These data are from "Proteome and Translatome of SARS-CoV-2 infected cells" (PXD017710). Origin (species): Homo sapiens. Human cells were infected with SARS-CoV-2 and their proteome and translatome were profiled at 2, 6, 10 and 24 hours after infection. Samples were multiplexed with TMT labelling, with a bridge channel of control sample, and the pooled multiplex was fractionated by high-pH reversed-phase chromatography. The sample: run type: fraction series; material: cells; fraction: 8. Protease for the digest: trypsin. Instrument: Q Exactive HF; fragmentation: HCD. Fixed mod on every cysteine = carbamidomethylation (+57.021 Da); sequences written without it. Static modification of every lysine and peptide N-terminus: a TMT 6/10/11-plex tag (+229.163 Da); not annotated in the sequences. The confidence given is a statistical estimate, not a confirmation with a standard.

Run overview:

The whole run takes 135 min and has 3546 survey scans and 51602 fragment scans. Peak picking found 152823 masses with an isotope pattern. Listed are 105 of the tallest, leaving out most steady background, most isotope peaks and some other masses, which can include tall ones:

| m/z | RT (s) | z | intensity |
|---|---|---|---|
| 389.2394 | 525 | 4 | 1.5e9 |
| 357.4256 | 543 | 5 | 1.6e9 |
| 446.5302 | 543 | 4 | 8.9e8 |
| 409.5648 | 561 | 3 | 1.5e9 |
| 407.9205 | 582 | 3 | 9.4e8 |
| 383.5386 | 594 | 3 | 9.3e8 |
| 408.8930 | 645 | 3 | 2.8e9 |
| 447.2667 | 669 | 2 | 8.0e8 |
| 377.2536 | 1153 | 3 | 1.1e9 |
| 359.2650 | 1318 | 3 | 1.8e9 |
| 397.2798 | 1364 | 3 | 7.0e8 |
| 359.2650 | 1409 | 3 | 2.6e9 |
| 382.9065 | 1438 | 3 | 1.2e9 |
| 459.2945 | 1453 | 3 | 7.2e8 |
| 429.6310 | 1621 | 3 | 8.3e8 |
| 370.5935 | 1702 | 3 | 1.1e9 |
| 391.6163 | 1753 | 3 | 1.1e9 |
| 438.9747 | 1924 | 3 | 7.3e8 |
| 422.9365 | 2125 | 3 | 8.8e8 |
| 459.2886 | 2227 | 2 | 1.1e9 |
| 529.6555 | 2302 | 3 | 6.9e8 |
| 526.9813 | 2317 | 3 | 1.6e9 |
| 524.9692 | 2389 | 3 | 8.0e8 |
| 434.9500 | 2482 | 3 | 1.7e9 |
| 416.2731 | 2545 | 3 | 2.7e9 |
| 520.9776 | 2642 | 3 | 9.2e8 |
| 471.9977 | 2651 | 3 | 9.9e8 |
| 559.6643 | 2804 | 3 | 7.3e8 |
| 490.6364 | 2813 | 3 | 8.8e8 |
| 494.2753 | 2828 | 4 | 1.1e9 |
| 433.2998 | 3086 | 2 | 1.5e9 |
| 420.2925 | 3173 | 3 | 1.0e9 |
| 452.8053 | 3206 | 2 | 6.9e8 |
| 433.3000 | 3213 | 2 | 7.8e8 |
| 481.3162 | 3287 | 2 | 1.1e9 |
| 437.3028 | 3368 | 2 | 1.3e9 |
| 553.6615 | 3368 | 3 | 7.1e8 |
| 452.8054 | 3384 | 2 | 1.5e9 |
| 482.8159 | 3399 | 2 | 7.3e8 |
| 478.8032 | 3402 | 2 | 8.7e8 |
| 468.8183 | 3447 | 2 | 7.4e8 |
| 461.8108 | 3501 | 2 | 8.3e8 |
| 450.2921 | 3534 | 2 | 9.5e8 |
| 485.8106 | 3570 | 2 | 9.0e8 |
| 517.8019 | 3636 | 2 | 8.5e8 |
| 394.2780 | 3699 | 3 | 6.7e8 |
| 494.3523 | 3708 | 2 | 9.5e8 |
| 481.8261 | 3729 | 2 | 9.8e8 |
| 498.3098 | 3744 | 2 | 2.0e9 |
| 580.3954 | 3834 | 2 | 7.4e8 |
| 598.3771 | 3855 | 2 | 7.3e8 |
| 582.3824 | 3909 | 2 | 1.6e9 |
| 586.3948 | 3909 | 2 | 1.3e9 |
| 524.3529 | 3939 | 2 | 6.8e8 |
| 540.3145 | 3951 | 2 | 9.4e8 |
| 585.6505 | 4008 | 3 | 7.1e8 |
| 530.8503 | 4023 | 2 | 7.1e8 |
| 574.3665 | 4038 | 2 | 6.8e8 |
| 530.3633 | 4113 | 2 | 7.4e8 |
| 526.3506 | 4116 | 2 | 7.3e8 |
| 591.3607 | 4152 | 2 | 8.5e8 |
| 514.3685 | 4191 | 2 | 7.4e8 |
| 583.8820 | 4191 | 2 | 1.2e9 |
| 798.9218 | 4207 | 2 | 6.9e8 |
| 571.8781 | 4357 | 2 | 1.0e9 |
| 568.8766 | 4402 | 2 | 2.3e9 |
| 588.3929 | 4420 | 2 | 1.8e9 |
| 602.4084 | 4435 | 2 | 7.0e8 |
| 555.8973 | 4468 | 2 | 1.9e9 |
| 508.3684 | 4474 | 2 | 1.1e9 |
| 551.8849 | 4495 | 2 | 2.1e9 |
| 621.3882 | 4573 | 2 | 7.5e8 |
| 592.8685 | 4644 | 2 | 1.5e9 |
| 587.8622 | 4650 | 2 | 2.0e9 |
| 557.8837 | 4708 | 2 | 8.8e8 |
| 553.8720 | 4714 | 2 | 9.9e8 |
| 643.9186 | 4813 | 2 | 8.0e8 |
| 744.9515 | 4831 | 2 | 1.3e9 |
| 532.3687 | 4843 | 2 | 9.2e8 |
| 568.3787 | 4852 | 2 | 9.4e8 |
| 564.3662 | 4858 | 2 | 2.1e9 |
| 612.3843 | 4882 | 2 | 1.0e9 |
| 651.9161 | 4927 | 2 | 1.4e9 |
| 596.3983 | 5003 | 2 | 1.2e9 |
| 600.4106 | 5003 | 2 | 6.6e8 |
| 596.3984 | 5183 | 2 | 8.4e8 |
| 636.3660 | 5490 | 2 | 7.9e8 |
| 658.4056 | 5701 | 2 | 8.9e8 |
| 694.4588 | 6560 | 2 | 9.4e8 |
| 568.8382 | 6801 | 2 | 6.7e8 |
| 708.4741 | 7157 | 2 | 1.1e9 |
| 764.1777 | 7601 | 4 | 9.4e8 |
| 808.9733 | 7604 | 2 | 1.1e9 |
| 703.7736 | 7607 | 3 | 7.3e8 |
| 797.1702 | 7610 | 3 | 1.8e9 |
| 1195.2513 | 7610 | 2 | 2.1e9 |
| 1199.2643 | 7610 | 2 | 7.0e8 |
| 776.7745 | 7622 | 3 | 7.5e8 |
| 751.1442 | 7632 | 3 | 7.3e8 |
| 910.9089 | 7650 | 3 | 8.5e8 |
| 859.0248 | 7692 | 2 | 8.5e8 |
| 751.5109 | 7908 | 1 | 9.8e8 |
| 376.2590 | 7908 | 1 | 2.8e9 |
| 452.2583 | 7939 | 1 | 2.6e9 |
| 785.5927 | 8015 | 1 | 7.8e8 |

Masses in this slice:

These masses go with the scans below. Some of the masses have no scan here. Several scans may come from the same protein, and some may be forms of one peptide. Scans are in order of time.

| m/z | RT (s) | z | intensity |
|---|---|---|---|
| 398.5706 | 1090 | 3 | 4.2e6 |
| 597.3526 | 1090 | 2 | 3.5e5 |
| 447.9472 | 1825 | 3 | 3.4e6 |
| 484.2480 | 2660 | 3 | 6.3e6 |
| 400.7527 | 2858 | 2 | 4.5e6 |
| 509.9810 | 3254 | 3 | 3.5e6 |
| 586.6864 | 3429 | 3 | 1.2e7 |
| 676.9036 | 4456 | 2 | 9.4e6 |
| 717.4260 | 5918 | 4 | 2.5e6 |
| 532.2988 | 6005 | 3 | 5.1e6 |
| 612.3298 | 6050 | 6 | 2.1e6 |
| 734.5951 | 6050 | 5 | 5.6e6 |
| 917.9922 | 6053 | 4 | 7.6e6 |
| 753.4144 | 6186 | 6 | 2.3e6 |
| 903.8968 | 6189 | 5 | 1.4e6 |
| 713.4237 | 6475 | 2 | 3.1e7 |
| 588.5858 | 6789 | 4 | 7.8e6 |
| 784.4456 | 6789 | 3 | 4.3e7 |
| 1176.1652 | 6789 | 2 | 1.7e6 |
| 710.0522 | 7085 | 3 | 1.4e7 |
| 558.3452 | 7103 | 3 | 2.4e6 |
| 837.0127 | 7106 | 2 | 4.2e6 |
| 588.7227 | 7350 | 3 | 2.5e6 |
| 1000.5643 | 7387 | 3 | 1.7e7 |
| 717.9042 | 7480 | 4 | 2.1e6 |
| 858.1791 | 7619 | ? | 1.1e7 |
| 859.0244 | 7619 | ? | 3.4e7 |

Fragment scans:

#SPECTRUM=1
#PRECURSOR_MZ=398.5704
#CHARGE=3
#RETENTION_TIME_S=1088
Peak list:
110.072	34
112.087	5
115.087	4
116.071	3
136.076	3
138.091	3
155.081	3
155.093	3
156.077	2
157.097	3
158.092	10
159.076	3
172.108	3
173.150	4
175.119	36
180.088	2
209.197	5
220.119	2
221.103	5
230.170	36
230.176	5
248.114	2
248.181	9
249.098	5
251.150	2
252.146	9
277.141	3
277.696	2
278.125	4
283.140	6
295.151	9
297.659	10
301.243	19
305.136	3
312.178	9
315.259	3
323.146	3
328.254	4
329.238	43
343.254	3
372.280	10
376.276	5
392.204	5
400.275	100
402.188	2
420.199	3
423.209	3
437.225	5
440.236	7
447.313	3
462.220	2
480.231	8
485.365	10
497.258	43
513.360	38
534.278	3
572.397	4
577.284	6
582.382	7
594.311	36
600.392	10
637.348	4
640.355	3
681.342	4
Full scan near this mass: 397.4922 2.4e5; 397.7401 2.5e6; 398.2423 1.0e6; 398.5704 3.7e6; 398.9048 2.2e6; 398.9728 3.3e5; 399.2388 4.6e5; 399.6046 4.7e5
Peak identities:
y1 175.119
y2 312.178
y3 440.236
y4 497.258
y5 594.311
y5++ 297.659
y6 681.342
b1 329.238
b2 400.275
b3 513.360
b4 600.392
y1-NH3 158.092
y2-NH3 295.151
y3-NH3 423.209
y4-NH3 480.231
y5-NH3 577.284
b4-H2O 582.382
a1 301.243
a2 372.280
a3 485.365
a4 572.397
int(PG) 155.081
int(PGQ) 283.140
int(GQH) 323.146
int(PGQH) 420.199
immonium H 110.072
immonium R-NH3 112.087
cleaved tag 230.170
Possible peptides: {"VALSPGQHR": 0.99}
Protein: Phosphoribosylformylglycinamidine synthase (PFAS, O15067)

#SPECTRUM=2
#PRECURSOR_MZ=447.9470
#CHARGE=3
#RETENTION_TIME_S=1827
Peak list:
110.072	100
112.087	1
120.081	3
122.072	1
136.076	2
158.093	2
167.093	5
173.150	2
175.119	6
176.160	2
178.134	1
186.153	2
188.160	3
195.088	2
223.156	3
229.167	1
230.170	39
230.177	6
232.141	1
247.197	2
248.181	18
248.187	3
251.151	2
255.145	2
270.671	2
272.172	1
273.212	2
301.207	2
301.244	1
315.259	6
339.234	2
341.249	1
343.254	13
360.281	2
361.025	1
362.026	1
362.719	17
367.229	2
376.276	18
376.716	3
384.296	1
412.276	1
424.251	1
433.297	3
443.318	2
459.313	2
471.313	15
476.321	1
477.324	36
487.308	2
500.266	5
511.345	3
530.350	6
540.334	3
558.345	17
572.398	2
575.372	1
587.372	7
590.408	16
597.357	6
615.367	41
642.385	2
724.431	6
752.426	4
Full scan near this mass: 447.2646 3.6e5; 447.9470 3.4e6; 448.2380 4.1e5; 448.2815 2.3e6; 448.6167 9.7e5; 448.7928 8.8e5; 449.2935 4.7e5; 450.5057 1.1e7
Peak identities:
y1 376.276
y2 477.324
y3 590.408
b1 343.254
b2 471.313
b3 558.345
b4 615.367
b5 752.426
b5++ 376.716
y2-H2O 459.313
y3-H2O 572.398
b3-H2O 540.334
b4-H2O 597.357
b6-H2O++ 424.251
a1 315.259
a2 443.318
a3 530.350
a4 587.372
a5 724.431
int(GH-CO) 167.093
int(GH) 195.088
int(HL-CO) 223.156
int(HL) 251.151
immonium H 110.072
cleaved tag 230.170
Possible peptides: {"LQSGHLTK": 0.99}
Protein: Midasin (MDN1, Q9NU22)

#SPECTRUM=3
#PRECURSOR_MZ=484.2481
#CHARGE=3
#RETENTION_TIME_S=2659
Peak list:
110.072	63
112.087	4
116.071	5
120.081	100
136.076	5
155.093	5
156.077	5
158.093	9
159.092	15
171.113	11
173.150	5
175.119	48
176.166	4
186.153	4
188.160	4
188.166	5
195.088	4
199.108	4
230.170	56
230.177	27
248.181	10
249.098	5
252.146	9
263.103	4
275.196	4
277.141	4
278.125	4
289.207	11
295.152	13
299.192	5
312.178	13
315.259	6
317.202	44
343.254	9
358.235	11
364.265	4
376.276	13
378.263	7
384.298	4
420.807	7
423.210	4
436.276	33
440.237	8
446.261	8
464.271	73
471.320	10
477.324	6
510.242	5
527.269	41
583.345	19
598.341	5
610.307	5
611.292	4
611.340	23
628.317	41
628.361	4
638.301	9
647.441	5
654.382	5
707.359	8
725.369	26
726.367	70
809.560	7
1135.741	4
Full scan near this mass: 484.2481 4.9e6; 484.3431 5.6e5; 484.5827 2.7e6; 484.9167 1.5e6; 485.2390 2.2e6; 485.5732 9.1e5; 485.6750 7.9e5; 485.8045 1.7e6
Peak identities:
y1 175.119
y2 312.178
y3 440.237
y4 527.269
y5 628.317
y6 725.369
b1 317.202
b2 464.271
b3 611.340
b4 726.367
y1-NH3 158.093
y2-NH3 295.152
y3-NH3 423.210
y4-NH3 510.242
y5-H2O 610.307
y5-NH3 611.292
y6-H2O 707.359
b2-H2O 446.261
a1 289.207
a2 436.276
a3 583.345
int(PT-CO) 171.113
int(PT) 199.108
int(FD) 263.103
immonium H 110.072
immonium R-NH3 112.087
immonium F 120.081
cleaved tag 230.170
Possible peptides: {"SFFDPTSQHR": 0.99}
Protein: Zinc finger C3HC-type protein 1 (ZC3HC1, Q86WB0)

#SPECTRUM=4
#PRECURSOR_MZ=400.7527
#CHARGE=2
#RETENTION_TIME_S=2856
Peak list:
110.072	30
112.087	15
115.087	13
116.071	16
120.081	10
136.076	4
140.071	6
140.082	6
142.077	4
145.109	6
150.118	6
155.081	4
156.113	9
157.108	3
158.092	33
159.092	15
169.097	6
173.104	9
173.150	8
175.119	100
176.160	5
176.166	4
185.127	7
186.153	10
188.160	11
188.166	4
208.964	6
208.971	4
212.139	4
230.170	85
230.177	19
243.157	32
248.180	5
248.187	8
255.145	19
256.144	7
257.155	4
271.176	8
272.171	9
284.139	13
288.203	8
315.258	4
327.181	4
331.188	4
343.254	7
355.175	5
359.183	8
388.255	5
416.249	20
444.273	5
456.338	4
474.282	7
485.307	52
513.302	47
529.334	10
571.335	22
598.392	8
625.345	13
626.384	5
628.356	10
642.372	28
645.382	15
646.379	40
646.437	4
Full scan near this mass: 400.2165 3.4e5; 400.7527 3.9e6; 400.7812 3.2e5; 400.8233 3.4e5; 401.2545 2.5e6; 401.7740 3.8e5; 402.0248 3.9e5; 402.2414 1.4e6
Peak identities: no ion series assigned
Possible peptides: unidentified

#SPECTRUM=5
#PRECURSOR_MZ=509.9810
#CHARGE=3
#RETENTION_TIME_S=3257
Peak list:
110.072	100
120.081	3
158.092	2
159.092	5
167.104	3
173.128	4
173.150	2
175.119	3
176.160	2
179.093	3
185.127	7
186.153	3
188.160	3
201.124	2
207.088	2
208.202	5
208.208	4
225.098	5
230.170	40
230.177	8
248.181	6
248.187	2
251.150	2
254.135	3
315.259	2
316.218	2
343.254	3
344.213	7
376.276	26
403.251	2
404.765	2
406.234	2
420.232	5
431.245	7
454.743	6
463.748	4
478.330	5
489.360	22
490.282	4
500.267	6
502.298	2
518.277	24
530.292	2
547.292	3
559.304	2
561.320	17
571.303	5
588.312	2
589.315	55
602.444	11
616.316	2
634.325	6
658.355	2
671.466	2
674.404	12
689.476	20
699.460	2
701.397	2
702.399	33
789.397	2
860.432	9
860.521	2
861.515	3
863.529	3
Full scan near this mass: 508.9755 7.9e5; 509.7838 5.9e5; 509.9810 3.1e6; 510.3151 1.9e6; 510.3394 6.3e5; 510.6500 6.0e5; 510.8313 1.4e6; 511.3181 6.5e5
Peak identities:
y1 376.276
y2 489.360
y3 602.444
y4 689.476
b1 344.213
b2 431.245
b3 518.277
b4 589.315
b5 702.399
b6++ 420.232
b7++ 463.748
y4-H2O 671.466
y5-H2O++ 404.765
b3-H2O 500.267
b4-H2O 571.303
b7-H2O++ 454.743
a1 316.218
a2 403.251
a3 490.282
a4 561.320
a5 674.404
int(SL-CO) 173.128
int(AL) 185.127
int(SL) 201.124
int(HS-H2O) 207.088
int(HS) 225.098
int(LH) 251.150
immonium H 110.072
cleaved tag 230.170
Possible peptides: {"NSSALHSLLK": 0.99}
Protein: Protein virilizer homolog (VIRMA, Q69YN4)

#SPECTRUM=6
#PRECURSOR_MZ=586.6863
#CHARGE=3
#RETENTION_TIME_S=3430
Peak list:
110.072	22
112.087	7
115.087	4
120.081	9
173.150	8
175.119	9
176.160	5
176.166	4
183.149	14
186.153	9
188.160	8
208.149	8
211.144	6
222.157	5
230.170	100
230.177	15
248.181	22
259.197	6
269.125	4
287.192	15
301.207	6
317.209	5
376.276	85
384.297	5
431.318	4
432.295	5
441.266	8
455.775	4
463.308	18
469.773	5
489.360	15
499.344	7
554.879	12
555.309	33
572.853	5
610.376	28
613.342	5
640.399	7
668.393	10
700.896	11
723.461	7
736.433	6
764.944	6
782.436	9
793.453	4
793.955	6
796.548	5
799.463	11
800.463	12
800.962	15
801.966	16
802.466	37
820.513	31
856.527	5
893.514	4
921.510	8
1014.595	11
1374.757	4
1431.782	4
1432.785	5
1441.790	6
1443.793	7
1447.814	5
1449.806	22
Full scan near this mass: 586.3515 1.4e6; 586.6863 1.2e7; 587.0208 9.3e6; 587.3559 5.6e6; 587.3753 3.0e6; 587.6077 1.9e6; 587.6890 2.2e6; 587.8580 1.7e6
Peak identities:
y1 376.276
y2 463.308
y3 610.376
y4 723.461
y5 820.513
y11++ 736.433
b1 287.192
b3 441.266
b4 555.309
b5 668.393
b6 782.436
b7++ 469.773
b7-NH3 921.510
a1 259.197
a5 640.399
int(PGN) 269.125
immonium R-NH3 112.087
immonium F 120.081
cleaved tag 230.170
Possible peptides: {"GPGNLNRPIFSK": 0.99}
Protein: Midasin (MDN1, Q9NU22)

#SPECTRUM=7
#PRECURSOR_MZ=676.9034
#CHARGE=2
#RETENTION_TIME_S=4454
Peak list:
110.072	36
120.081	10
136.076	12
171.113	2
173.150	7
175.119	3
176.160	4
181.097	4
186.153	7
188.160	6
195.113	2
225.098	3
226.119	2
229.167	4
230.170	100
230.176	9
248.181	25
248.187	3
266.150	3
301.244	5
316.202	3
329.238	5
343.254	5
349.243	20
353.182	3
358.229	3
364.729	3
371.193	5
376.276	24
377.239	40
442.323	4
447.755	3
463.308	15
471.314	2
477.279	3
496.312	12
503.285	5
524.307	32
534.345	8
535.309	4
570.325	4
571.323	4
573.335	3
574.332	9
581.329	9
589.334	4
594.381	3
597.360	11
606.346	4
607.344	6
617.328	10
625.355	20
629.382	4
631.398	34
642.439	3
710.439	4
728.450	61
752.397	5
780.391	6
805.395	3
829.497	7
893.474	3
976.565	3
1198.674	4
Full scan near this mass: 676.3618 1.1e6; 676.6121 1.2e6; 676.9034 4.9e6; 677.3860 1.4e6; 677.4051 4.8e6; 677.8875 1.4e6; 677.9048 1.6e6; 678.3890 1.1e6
Peak identities:
y1 376.276
y2 463.308
y3 534.345
y4 631.398
y4++ 316.202
y5 728.450
y5++ 364.729
y6 829.497
y7 976.565
b1 377.239
b2 524.307
b3 625.355
y5-H2O 710.439
b3-H2O 607.344
a1 349.243
a2 496.312
a3 597.360
int(PP) 195.113
int(PPA) 266.150
int(PPAS) 353.182
immonium F 120.081
cleaved tag 230.170
Possible peptides: {"FFTPPASK": 0.99}
Protein: Protein virilizer homolog (VIRMA, Q69YN4)

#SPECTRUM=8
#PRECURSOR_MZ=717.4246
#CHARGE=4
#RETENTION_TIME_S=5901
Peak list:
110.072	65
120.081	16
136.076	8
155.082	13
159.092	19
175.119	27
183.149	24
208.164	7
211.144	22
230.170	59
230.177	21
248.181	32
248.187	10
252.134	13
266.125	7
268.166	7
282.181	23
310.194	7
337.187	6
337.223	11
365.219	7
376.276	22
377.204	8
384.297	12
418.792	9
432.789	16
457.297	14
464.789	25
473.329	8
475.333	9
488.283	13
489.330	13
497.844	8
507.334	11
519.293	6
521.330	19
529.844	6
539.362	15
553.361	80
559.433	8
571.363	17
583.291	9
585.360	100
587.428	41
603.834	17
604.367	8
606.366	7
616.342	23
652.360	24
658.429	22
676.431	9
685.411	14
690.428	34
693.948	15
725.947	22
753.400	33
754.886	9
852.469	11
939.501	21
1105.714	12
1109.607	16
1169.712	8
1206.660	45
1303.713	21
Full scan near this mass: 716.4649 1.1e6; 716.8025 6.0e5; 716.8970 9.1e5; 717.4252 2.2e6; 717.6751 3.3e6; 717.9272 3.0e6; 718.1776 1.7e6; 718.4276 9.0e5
Peak identities:
y1 175.119
y4 488.283
y5 616.342
y6 753.400
y6++ 377.204
y7 852.469
y8 939.501
y10 1109.607
y11 1206.660
y11++ 603.834
y12 1303.713
y12++ 652.360
b1 587.428
b4++ 464.789
b5++ 521.330
b6 1169.712
b6++ 585.360
b8++ 690.428
b9++ 725.947
b6-CH4SO 1105.714
a1 559.433
int(PG) 155.082
int(PL-CO) 183.149
int(PL) 211.144
int(PPG) 252.134
int(HQ) 266.125
int(PGL) 268.166
int(PLA) 282.181
int(LPPG) 365.219
int(PPM(ox)LQ) 583.291
immonium H 110.072
cleaved tag 230.170
Possible peptides: {"KPPM(ox)LQPLALPPGLSVHQALER": 0.99}
Protein: Phosphoribosylformylglycinamidine synthase (PFAS, O15067)

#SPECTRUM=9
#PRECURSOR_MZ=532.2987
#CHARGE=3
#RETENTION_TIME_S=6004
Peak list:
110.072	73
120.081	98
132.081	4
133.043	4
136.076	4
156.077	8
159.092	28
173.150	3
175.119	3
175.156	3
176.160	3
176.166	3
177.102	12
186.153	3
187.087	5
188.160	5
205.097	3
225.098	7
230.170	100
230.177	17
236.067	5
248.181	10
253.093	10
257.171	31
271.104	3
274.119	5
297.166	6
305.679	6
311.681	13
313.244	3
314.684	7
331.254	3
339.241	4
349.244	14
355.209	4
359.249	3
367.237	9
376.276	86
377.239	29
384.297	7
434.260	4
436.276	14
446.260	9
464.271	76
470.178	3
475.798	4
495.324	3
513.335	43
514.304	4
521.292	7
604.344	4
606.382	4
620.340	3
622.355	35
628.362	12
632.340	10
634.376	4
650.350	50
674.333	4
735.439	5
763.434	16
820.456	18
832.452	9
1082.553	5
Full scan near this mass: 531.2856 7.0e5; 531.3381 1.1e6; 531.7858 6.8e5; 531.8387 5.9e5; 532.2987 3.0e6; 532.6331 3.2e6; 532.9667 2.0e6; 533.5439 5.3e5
Peak identities:
y1 376.276
y2 513.335
y2++ 257.171
y3 628.362
y3++ 314.684
y5 832.452
b1 377.239
b2 464.271
b3 650.350
b4 763.434
b5 820.456
b7 1082.553
y1-NH3 359.249
y2-H2O 495.324
y3-H2O++ 305.679
b2-H2O 446.260
b3-H2O 632.340
a1 349.244
a2 436.276
a3 622.355
a4 735.439
int(GF-CO) 177.102
int(GF) 205.097
int(DH-CO) 225.098
int(DH) 253.093
int(SW) 274.119
immonium H 110.072
immonium F 120.081
immonium W 159.092
cleaved tag 230.170
Possible peptides: {"FSWLGFDHK": 0.99}
Protein: Large neutral amino acids transporter small subunit 4 (SLC43A2, Q8N370)

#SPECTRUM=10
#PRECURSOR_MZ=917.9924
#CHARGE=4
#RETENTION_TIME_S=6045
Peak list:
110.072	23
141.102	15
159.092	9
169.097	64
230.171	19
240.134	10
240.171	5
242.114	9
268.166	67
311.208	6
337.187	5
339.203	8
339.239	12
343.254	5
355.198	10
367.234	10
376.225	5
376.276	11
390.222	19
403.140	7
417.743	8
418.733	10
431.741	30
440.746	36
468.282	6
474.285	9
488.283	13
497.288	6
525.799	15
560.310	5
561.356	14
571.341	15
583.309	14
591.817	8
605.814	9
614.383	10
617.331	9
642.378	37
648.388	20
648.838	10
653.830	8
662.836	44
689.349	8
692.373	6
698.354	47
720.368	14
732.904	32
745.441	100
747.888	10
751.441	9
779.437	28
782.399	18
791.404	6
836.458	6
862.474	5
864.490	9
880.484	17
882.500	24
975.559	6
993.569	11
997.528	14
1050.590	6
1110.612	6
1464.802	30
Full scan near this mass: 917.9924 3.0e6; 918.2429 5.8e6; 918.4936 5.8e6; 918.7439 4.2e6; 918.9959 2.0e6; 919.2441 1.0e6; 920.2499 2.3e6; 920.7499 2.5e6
Peak identities:
y1 376.276
y3 561.356
y4 648.388
y5 745.441
y6 882.500
y7 997.528
y8 1110.612
y12 1464.802
y12++ 732.904
b1 343.254
b3 571.341
b4 642.378
b5 779.437
b5++ 390.222
b6 880.484
b6++ 440.746
b7 993.569
b7++ 497.288
b8 1050.590
b8++ 525.799
b9++ 605.814
b10++ 662.836
b11++ 698.354
b12++ 747.888
b13++ 791.404
y6-H2O 864.490
b6-H2O 862.474
b6-H2O++ 431.741
b7-H2O 975.559
b7-H2O++ 488.283
b10-H2O++ 653.830
b11-H2O++ 689.349
b13-H2O++ 782.399
a4 614.383
a5 751.441
int(AP-CO) 141.102
int(AP) 169.097
int(APA) 240.134
int(PGS) 242.114
int(PAV) 268.166
int(APAV) 339.203
int(PGSL) 355.198
int(PAVV) 367.234
int(GCNA) 403.140
int(PGSLI) 468.282
int(PGSLID) 583.309
immonium H 110.072
immonium W 159.092
cleaved tag 230.171
Possible peptides: {"INNAHTIGCNAVSWAPAVVPGSLIDHPSGQK": 0.99}
Protein: Protein SEC13 homolog (SEC13, P55735)

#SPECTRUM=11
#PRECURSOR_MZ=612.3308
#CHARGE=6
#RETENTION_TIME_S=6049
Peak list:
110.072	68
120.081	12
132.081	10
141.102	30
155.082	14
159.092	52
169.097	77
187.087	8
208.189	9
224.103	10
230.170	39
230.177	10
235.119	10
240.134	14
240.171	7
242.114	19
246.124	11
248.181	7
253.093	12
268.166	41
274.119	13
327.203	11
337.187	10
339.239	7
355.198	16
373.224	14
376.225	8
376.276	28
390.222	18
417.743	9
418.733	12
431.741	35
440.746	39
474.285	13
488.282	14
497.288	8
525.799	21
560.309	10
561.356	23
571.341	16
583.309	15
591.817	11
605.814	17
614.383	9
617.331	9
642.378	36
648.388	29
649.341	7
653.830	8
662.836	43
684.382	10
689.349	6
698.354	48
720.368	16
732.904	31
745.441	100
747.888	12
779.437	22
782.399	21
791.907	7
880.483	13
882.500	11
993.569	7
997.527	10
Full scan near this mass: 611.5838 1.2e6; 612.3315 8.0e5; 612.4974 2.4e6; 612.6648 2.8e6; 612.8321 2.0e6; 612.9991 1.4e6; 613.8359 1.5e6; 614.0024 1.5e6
The same neutral mass as scan 10, in a different charge state and at about the same time. The peaks in common include that scan's b12++, y1, y3, y4, y5, y6, y7 and y12++.
Peak identities:
y1 376.276
y3 561.356
y4 648.388
y5 745.441
y5++ 373.224
y6 882.500
y7 997.527
y11++ 684.382
y12++ 732.904
b3 571.341
b4 642.378
b5 779.437
b5++ 390.222
b6 880.483
b6++ 440.746
b7 993.569
b7++ 497.288
b8++ 525.799
b9++ 605.814
b10++ 662.836
b11++ 698.354
b12++ 747.888
b6-H2O++ 431.741
b7-H2O++ 488.282
b10-H2O++ 653.830
b11-H2O++ 689.349
b13-H2O++ 782.399
a4 614.383
int(AP-CO) 141.102
int(PG) 155.082
int(AP) 169.097
int(PGS-H2O) 224.103
int(HP) 235.119
int(APA) 240.134
int(PGS) 242.114
int(SW-CO) 246.124
int(DH) 253.093
int(PAV) 268.166
int(SW) 274.119
int(PGSL) 355.198
int(PGSLID) 583.309
immonium H 110.072
immonium W 159.092
cleaved tag 230.170
Possible peptides: {"INNAHTIGCNAVSWAPAVVPGSLIDHPSGQK": 0.99}
Protein: Protein SEC13 homolog (SEC13, P55735)

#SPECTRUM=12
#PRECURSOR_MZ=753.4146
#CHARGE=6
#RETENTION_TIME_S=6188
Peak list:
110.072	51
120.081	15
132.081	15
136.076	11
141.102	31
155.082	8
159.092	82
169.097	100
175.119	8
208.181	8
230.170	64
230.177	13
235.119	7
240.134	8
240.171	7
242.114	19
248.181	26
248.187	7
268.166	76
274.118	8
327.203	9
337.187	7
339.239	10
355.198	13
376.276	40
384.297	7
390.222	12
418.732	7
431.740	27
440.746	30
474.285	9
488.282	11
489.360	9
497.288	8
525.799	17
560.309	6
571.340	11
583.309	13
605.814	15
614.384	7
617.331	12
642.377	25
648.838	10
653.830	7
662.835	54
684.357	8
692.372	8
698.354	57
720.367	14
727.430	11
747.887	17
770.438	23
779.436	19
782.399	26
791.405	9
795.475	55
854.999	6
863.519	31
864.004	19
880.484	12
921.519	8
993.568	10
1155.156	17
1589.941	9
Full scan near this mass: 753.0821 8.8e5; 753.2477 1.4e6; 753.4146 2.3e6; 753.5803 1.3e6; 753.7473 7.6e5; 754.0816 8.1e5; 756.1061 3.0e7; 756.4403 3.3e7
Peak identities:
y1 376.276
y2 489.360
y5 863.519
y10 1589.941
y10++ 795.475
y11++ 864.004
y12++ 921.519
y17++ 1155.156
y17+++ 770.438
b3 571.340
b4 642.377
b5 779.436
b5++ 390.222
b6 880.484
b6++ 440.746
b7 993.568
b7++ 497.288
b8++ 525.799
b9++ 605.814
b10++ 662.835
b11++ 698.354
b12++ 747.887
b13++ 791.405
y11-H2O++ 854.999
b6-H2O++ 431.740
b7-H2O++ 488.282
b10-H2O++ 653.830
b13-H2O++ 782.399
a4 614.384
int(AP-CO) 141.102
int(PG) 155.082
int(AP) 169.097
int(HP) 235.119
int(APA) 240.134
int(PGS) 242.114
int(PAV) 268.166
int(SW) 274.118
int(PGSL) 355.198
int(PGSLID) 583.309
int(PSGQK) 727.430
immonium H 110.072
immonium Y 136.076
immonium W 159.092
cleaved tag 230.170
Possible peptides: {"INNAHTIGCNAVSWAPAVVPGSLIDHPSGQKPNYIK selected as M+2": 0.99}
Protein: Protein SEC13 homolog (SEC13, P55735)

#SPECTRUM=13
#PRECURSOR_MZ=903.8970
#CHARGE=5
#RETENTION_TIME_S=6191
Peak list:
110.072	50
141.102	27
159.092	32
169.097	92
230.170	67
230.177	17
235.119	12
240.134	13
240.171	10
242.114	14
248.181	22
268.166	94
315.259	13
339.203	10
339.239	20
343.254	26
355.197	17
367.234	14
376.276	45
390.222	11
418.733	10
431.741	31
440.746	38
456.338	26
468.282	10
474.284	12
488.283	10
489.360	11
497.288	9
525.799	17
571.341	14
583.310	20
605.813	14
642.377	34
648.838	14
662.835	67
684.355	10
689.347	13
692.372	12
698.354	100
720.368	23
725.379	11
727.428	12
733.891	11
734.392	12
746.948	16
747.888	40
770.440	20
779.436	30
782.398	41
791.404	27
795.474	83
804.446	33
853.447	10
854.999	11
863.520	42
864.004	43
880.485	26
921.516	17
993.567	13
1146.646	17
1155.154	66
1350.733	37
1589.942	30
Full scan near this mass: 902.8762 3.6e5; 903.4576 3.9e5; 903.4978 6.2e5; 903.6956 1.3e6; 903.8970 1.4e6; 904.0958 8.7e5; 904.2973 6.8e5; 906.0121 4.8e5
Peak identities:
y1 376.276
y2 489.360
y5 863.520
y9++ 746.948
y10 1589.942
y10++ 795.474
y11++ 864.004
y12++ 921.516
y17++ 1155.154
y17+++ 770.440
b1 343.254
b3 571.341
b4 642.377
b5 779.436
b5++ 390.222
b6 880.485
b6++ 440.746
b7 993.567
b7++ 497.288
b8++ 525.799
b9++ 605.813
b10++ 662.835
b11++ 698.354
b12++ 747.888
b13++ 791.404
y11-H2O++ 854.999
y17-NH3++ 1146.646
b6-H2O++ 431.741
b7-H2O++ 488.283
b11-H2O++ 689.347
b13-H2O++ 782.398
a1 315.259
int(AP-CO) 141.102
int(AP) 169.097
int(HP) 235.119
int(APA) 240.134
int(PGS) 242.114
int(PAV) 268.166
int(APAV) 339.203
int(PGSL) 355.197
int(PAVV) 367.234
int(PGSLI) 468.282
int(PGSLID) 583.310
int(PSGQK) 727.428
immonium H 110.072
immonium W 159.092
cleaved tag 230.170
Possible peptides: {"INNAHTIGCNAVSWAPAVVPGSLIDHPSGQKPNYIK selected as M+2": 0.99}
Protein: Protein SEC13 homolog (SEC13, P55735)

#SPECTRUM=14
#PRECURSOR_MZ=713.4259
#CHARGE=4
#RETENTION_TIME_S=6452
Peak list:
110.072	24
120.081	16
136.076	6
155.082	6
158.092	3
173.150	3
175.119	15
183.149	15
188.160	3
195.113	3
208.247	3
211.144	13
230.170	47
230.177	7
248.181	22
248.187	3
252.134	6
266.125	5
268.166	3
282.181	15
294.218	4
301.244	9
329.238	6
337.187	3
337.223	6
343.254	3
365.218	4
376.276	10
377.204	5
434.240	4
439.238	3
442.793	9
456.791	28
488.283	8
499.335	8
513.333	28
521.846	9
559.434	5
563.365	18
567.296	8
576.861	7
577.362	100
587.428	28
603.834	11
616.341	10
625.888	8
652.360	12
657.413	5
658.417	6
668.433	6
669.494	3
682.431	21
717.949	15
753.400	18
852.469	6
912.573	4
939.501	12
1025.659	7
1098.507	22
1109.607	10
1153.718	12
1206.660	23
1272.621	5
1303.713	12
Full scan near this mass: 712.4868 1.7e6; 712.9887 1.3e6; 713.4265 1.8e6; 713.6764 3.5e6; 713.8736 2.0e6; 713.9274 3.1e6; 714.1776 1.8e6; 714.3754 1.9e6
Compared with scan 8, the neutral mass is about 15.99 Da lighter. Shared peaks include that scan's y6++, y7, y8, y10, y11, y11++, y12 and y12++. Moved by the same mass, divided by the ion's charge: scan 8's b4++ to 456.791, b5++ to 513.333, b6 to 1153.718, b6++ to 577.362, b8++ to 682.431.
Peak identities:
y1 175.119
y4 488.283
y5 616.341
y6 753.400
y6++ 377.204
y7 852.469
y8 939.501
y10 1109.607
y11 1206.660
y11++ 603.834
y12 1303.713
y12++ 652.360
b1 587.428
b1++ 294.218
b4 912.573
b4++ 456.791
b5 1025.659
b5++ 513.333
b6 1153.718
b6++ 577.362
b7++ 625.888
b8++ 682.431
b9++ 717.949
y1-NH3 158.092
a1 559.434
int(PG) 155.082
int(PL-CO) 183.149
int(PP) 195.113
int(PL) 211.144
int(PPG) 252.134
int(HQ) 266.125
int(PGL) 268.166
int(PLA) 282.181
int(LPPG) 365.218
int(PPML) 439.238
int(PPMLQ) 567.296
immonium H 110.072
cleaved tag 230.170
Possible peptides: {"KPPMLQPLALPPGLSVHQALER": 0.99}
Protein: Phosphoribosylformylglycinamidine synthase (PFAS, O15067)

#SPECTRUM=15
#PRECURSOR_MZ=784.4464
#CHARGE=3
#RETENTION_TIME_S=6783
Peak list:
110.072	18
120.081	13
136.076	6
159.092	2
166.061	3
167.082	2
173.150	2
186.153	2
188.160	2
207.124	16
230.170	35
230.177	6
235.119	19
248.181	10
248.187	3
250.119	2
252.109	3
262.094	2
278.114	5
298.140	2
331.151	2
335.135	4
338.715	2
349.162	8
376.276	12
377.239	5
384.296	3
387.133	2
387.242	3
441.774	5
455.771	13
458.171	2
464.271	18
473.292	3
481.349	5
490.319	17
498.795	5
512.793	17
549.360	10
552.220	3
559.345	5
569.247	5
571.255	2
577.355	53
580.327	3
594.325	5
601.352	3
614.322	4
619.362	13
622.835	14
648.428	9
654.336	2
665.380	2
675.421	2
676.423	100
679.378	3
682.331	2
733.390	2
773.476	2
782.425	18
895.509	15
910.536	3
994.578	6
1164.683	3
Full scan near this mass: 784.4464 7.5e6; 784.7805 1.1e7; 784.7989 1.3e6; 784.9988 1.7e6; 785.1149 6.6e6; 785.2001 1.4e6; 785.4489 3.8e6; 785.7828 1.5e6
Peak identities:
y1 376.276
y2 490.319
y3 619.362
y4 782.425
y5 895.509
y6 994.578
y8 1164.683
b1 377.239
b2 464.271
b3 577.355
b4 676.423
b5 773.476
b6 910.536
b6++ 455.771
b7++ 512.793
b8++ 594.325
b9++ 622.835
b10++ 679.378
y2-NH3 473.292
y3-H2O 601.352
b3-H2O 559.345
b9-NH3++ 614.322
a3 549.360
a4 648.428
int(PH-CO) 207.124
int(PH) 235.119
int(NY-CO) 250.119
int(HN) 252.109
int(NY) 278.114
int(NYG) 335.135
int(PHN) 349.162
int(PHNYG) 569.247
int(PHNYGL) 682.331
immonium H 110.072
immonium F 120.081
immonium Y 136.076
cleaved tag 230.170
Possible peptides: {"FSLVPHNYGLVLYENK": 0.99}
Protein: Protein Niban 2 (NIBAN2, Q96TA1)

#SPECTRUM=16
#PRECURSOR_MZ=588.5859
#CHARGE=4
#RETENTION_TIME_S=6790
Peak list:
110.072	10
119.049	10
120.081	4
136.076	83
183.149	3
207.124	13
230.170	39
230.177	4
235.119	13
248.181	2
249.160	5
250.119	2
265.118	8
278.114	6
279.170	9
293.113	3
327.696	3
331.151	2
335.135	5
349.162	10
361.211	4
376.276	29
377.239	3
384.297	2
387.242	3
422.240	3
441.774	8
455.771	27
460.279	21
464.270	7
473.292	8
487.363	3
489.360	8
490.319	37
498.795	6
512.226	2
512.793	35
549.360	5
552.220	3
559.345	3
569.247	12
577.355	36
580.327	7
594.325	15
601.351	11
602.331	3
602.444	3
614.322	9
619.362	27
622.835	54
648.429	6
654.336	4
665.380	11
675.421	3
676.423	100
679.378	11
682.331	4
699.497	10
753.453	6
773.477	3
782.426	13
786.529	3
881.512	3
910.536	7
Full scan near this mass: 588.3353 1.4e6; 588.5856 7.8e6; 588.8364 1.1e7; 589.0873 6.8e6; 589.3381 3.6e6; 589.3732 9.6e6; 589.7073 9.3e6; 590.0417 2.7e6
The same neutral mass as scan 15, in a different charge state and at about the same time. Recurring here: scan 15's b7++, b8++, b9++, b10++, y1, y2, y3 and y4.
Peak identities:
y1 376.276
y2 490.319
y3 619.362
y4 782.426
b1 377.239
b2 464.270
b3 577.355
b4 676.423
b5 773.477
b6 910.536
b6++ 455.771
b7++ 512.793
b8++ 594.325
b9++ 622.835
b10++ 679.378
y2-NH3 473.292
y3-H2O 601.351
y3-NH3 602.331
b3-H2O 559.345
b9-NH3++ 614.322
a3 549.360
a4 648.429
int(PH-CO) 207.124
int(PH) 235.119
int(NY-CO) 250.119
int(YE-CO) 265.118
int(NY) 278.114
int(YE) 293.113
int(NYG) 335.135
int(PHN) 349.162
int(PHNY) 512.226
int(PHNYG) 569.247
int(PHNYGL) 682.331
immonium H 110.072
immonium F 120.081
immonium Y 136.076
cleaved tag 230.170
Possible peptides: {"FSLVPHNYGLVLYENK": 0.99}
Protein: Protein Niban 2 (NIBAN2, Q96TA1)

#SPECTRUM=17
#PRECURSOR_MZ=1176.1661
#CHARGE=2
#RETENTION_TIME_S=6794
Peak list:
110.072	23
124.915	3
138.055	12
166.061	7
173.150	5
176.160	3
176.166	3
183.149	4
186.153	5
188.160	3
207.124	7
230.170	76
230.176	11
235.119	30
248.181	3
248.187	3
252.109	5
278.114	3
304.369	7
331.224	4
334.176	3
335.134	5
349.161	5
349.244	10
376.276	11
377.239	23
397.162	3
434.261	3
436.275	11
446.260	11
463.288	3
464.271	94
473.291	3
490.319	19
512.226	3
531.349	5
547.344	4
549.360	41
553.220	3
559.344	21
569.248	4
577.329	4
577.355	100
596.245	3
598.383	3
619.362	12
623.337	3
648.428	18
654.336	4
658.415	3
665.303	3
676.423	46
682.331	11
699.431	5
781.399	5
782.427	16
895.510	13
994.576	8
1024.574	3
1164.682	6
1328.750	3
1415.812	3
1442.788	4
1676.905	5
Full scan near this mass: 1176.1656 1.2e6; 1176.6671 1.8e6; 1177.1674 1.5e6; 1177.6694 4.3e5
The same neutral mass as scan 15, at another charge and at about the same time. Recurring here: scan 15's b4, y1, y2, y3, y4, y5, y6 and y8.
Peak identities:
y1 376.276
y2 490.319
y3 619.362
y4 782.427
y5 895.510
y6 994.576
y8 1164.682
b1 377.239
b2 464.271
b3 577.355
b4 676.423
b7 1024.574
y2-NH3 473.291
b2-H2O 446.260
b3-H2O 559.344
b4-H2O 658.415
a1 349.244
a2 436.275
a3 549.360
a4 648.428
int(PH-CO) 207.124
int(PH) 235.119
int(HN) 252.109
int(NY) 278.114
int(YGL) 334.176
int(NYG) 335.134
int(PHN) 349.161
int(PHNY) 512.226
int(PHNYG) 569.248
int(PHNYGL) 682.331
immonium H 110.072
cleaved tag 230.170
Possible peptides: {"FSLVPHNYGLVLYENK": 0.99}
Protein: Protein Niban 2 (NIBAN2, Q96TA1)

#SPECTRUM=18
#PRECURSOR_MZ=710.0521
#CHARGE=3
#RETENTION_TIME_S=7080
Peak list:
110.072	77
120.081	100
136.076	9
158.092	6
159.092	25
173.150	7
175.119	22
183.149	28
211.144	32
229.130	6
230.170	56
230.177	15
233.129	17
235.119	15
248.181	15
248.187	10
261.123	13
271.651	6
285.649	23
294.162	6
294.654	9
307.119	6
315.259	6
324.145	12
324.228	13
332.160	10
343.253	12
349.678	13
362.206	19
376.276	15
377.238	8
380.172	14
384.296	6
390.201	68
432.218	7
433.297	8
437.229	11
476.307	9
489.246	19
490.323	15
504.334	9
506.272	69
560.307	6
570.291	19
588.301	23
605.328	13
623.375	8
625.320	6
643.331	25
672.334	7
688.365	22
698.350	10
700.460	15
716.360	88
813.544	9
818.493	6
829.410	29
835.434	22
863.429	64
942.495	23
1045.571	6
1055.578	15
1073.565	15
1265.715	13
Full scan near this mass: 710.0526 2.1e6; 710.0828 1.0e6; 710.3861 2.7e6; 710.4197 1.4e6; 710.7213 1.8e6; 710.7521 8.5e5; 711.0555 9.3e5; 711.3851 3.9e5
Peak identities:
y1 175.119
y4 506.272
y5 643.331
y6 829.410
y7 942.495
y8 1055.578
y10 1265.715
b1 390.201
b3 588.301
b4 716.360
b5 863.429
b7 1073.565
y1-NH3 158.092
y2-NH3 229.130
y4-NH3 489.246
b3-H2O 570.291
b4-H2O 698.350
a1 362.206
a3 560.307
a4 688.365
a5 835.434
a7 1045.571
int(PL-CO) 183.149
int(PL) 211.144
int(PY-CO) 233.129
int(HP) 235.119
int(PY) 261.123
int(WH) 324.145
int(PLI) 324.228
int(PYA) 332.160
int(LWH) 437.229
immonium H 110.072
immonium F 120.081
immonium Y 136.076
immonium W 159.092
cleaved tag 230.170
Possible peptides: {"CPTQFPLILWHPYAR": 0.99}
Protein: Protein Niban 2 (NIBAN2, Q96TA1)

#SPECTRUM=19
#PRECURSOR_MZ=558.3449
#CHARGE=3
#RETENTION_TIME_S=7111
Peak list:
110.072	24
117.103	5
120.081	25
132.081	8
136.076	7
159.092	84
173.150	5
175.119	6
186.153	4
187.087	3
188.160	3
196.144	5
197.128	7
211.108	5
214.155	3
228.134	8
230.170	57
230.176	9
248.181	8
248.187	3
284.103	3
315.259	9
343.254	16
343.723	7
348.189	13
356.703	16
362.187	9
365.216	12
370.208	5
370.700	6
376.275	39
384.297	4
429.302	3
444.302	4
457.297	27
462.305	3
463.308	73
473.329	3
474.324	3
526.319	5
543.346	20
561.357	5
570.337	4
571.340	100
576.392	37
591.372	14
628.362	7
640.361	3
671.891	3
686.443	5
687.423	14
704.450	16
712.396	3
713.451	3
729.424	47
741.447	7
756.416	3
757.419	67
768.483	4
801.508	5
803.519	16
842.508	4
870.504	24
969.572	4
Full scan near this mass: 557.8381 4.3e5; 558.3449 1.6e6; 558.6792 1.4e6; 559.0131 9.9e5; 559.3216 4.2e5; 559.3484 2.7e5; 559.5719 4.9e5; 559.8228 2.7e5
Peak identities:
y1 376.275
y2 463.308
y3 576.392
y4 704.450
y5 803.519
b1 343.254
b2 457.297
b3 571.340
b4 757.419
b5 870.504
b6 969.572
y4-H2O 686.443
y4-NH3 687.423
y4-H2O++ 343.723
a1 315.259
a2 429.302
a3 543.346
a4 729.424
a5 842.508
int(VQ) 228.134
immonium W 159.092
cleaved tag 230.170
Possible peptides: {"INNWIVQLSK": 0.99}
Protein: Upstream stimulatory factor 1 (USF1, P22415) (or a close relative)

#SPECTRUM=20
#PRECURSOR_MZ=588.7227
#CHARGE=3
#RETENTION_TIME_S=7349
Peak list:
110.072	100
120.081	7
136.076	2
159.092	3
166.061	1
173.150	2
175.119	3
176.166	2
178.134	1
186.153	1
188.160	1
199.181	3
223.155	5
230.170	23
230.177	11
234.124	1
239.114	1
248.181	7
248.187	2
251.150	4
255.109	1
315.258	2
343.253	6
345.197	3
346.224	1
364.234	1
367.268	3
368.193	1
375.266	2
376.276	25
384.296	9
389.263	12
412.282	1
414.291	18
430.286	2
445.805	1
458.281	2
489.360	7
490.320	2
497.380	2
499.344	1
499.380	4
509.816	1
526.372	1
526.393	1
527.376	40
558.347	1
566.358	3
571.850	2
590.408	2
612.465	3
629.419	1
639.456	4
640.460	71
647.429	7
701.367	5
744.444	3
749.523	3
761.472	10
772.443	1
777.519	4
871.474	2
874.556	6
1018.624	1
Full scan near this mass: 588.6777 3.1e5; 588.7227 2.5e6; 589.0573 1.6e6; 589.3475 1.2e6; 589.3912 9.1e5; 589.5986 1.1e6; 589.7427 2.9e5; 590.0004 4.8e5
Peak identities:
y1 376.276
y2 489.360
y3 590.408
y4 647.429
y5 761.472
y6 874.556
b1 343.253
b2 414.291
b3 527.376
b4 640.460
b5 777.519
b5++ 389.263
b6++ 445.805
y4-H2O 629.419
y5-NH3 744.444
a1 315.258
a3 499.380
a4 612.465
a5 749.523
int(LH-CO) 223.155
int(LH) 251.150
int(ILH) 364.234
immonium H 110.072
cleaved tag 230.170
Possible peptides: {"LAILHLINGTIK": 0.99}
Protein: Protein virilizer homolog (VIRMA, Q69YN4)

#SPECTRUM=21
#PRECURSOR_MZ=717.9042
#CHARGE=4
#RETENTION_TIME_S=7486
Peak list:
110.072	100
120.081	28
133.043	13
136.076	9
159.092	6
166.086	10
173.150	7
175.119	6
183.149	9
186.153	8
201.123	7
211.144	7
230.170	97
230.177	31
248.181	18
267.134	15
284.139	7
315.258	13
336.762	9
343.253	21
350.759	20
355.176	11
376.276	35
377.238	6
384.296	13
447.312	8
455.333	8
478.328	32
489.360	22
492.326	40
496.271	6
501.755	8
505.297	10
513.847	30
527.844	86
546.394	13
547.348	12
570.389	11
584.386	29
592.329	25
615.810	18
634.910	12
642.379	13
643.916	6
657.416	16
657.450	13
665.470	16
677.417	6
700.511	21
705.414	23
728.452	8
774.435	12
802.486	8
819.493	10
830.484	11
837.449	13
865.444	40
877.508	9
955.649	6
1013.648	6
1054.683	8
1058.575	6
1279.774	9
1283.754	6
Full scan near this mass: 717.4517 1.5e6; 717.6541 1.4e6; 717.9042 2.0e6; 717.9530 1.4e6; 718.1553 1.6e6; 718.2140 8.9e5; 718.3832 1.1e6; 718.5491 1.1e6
Peak identities:
y1 376.276
y2 489.360
y5 830.484
y9 1283.754
y9++ 642.379
y12++ 819.493
b1 377.238
b2 505.297
b3 592.329
b4 705.414
b5 865.444
b6++ 501.755
b8++ 615.810
a4 677.417
a5 837.449
immonium H 110.072
immonium F 120.081
immonium C(cam) 133.043
cleaved tag 230.170
Possible peptides: {"FQSLCHLDLQLPSLRPEDLK selected as M+1": 0.99}
Protein: Zinc finger C3HC-type protein 1 (ZC3HC1, Q86WB0)

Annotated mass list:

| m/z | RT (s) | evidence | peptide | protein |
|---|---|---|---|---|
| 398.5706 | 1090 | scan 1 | VALSPGQHR | PFAS |
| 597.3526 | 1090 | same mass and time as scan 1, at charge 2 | VALSPGQHR | PFAS |
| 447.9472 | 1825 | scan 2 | LQSGHLTK | MDN1 |
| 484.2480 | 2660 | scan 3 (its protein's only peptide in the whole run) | SFFDPTSQHR | ZC3HC1 (rests on one peptide) |
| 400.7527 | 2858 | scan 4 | no label | - |
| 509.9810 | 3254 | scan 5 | NSSALHSLLK | VIRMA |
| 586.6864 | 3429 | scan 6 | GPGNLNRPIFSK | MDN1 |
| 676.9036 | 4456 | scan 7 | FFTPPASK | VIRMA |
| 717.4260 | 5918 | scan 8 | KPPM(ox)LQPLALPPGLSVHQALER | PFAS |
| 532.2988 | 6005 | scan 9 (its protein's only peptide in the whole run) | FSWLGFDHK | SLC43A2 (rests on one peptide) |
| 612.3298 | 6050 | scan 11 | INNAHTIGCNAVSWAPAVVPGSLIDHPSGQK | SEC13 |
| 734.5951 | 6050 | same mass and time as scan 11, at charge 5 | INNAHTIGCNAVSWAPAVVPGSLIDHPSGQK | SEC13 |
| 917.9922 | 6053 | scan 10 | INNAHTIGCNAVSWAPAVVPGSLIDHPSGQK | SEC13 |
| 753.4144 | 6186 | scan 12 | INNAHTIGCNAVSWAPAVVPGSLIDHPSGQKPNYIK selected as M+2 | SEC13 |
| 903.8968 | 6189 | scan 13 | INNAHTIGCNAVSWAPAVVPGSLIDHPSGQKPNYIK selected as M+2 | SEC13 |
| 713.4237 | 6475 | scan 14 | KPPMLQPLALPPGLSVHQALER | PFAS |
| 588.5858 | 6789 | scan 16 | FSLVPHNYGLVLYENK | NIBAN2 |
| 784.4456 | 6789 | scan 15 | FSLVPHNYGLVLYENK | NIBAN2 |
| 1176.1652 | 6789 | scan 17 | FSLVPHNYGLVLYENK | NIBAN2 |
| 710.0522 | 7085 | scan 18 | CPTQFPLILWHPYAR | NIBAN2 |
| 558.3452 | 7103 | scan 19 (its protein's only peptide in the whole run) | INNWIVQLSK | USF1 (or a close relative) (rests on one peptide) |
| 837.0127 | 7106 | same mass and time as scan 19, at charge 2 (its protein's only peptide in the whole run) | INNWIVQLSK | USF1 (or a close relative) (rests on one peptide) |
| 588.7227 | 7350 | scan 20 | LAILHLINGTIK | VIRMA |
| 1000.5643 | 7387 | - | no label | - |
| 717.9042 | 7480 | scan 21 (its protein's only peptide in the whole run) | FQSLCHLDLQLPSLRPEDLK selected as M+1 | ZC3HC1 (rests on one peptide) |
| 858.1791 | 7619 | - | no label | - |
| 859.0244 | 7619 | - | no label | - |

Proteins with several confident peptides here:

- Scans 1, 8 and 14: 2 peptides of Phosphoribosylformylglycinamidine synthase (PFAS, O15067). These scans cover residues 646-667 and 854-862 of its 1338 residues.
- Scans 2 and 6: 2 peptides of Midasin (MDN1, Q9NU22). These scans cover residues 3057-3068 and 4549-4556 of its 5596 residues.
- Scans 3 and 21: 2 peptides of Zinc finger C3HC-type protein 1 (ZC3HC1, Q86WB0). These scans cover residues 186-205 and 417-426 of its 502 residues.
- Scans 5, 7 and 20: 3 peptides of Protein virilizer homolog (VIRMA, Q69YN4). These scans cover residues 1240-1251, 1371-1380 and 1706-1713 of its 1812 residues.
- Scans 10, 11, 12 and 13: 2 peptides of Protein SEC13 homolog (SEC13, P55735). These scans cover residues 145-180 of its 322 residues.
- Scans 15, 16, 17 and 18: 2 peptides of Protein Niban 2 (NIBAN2, Q96TA1). These scans cover residues 89-104 and 154-168 of its 746 residues.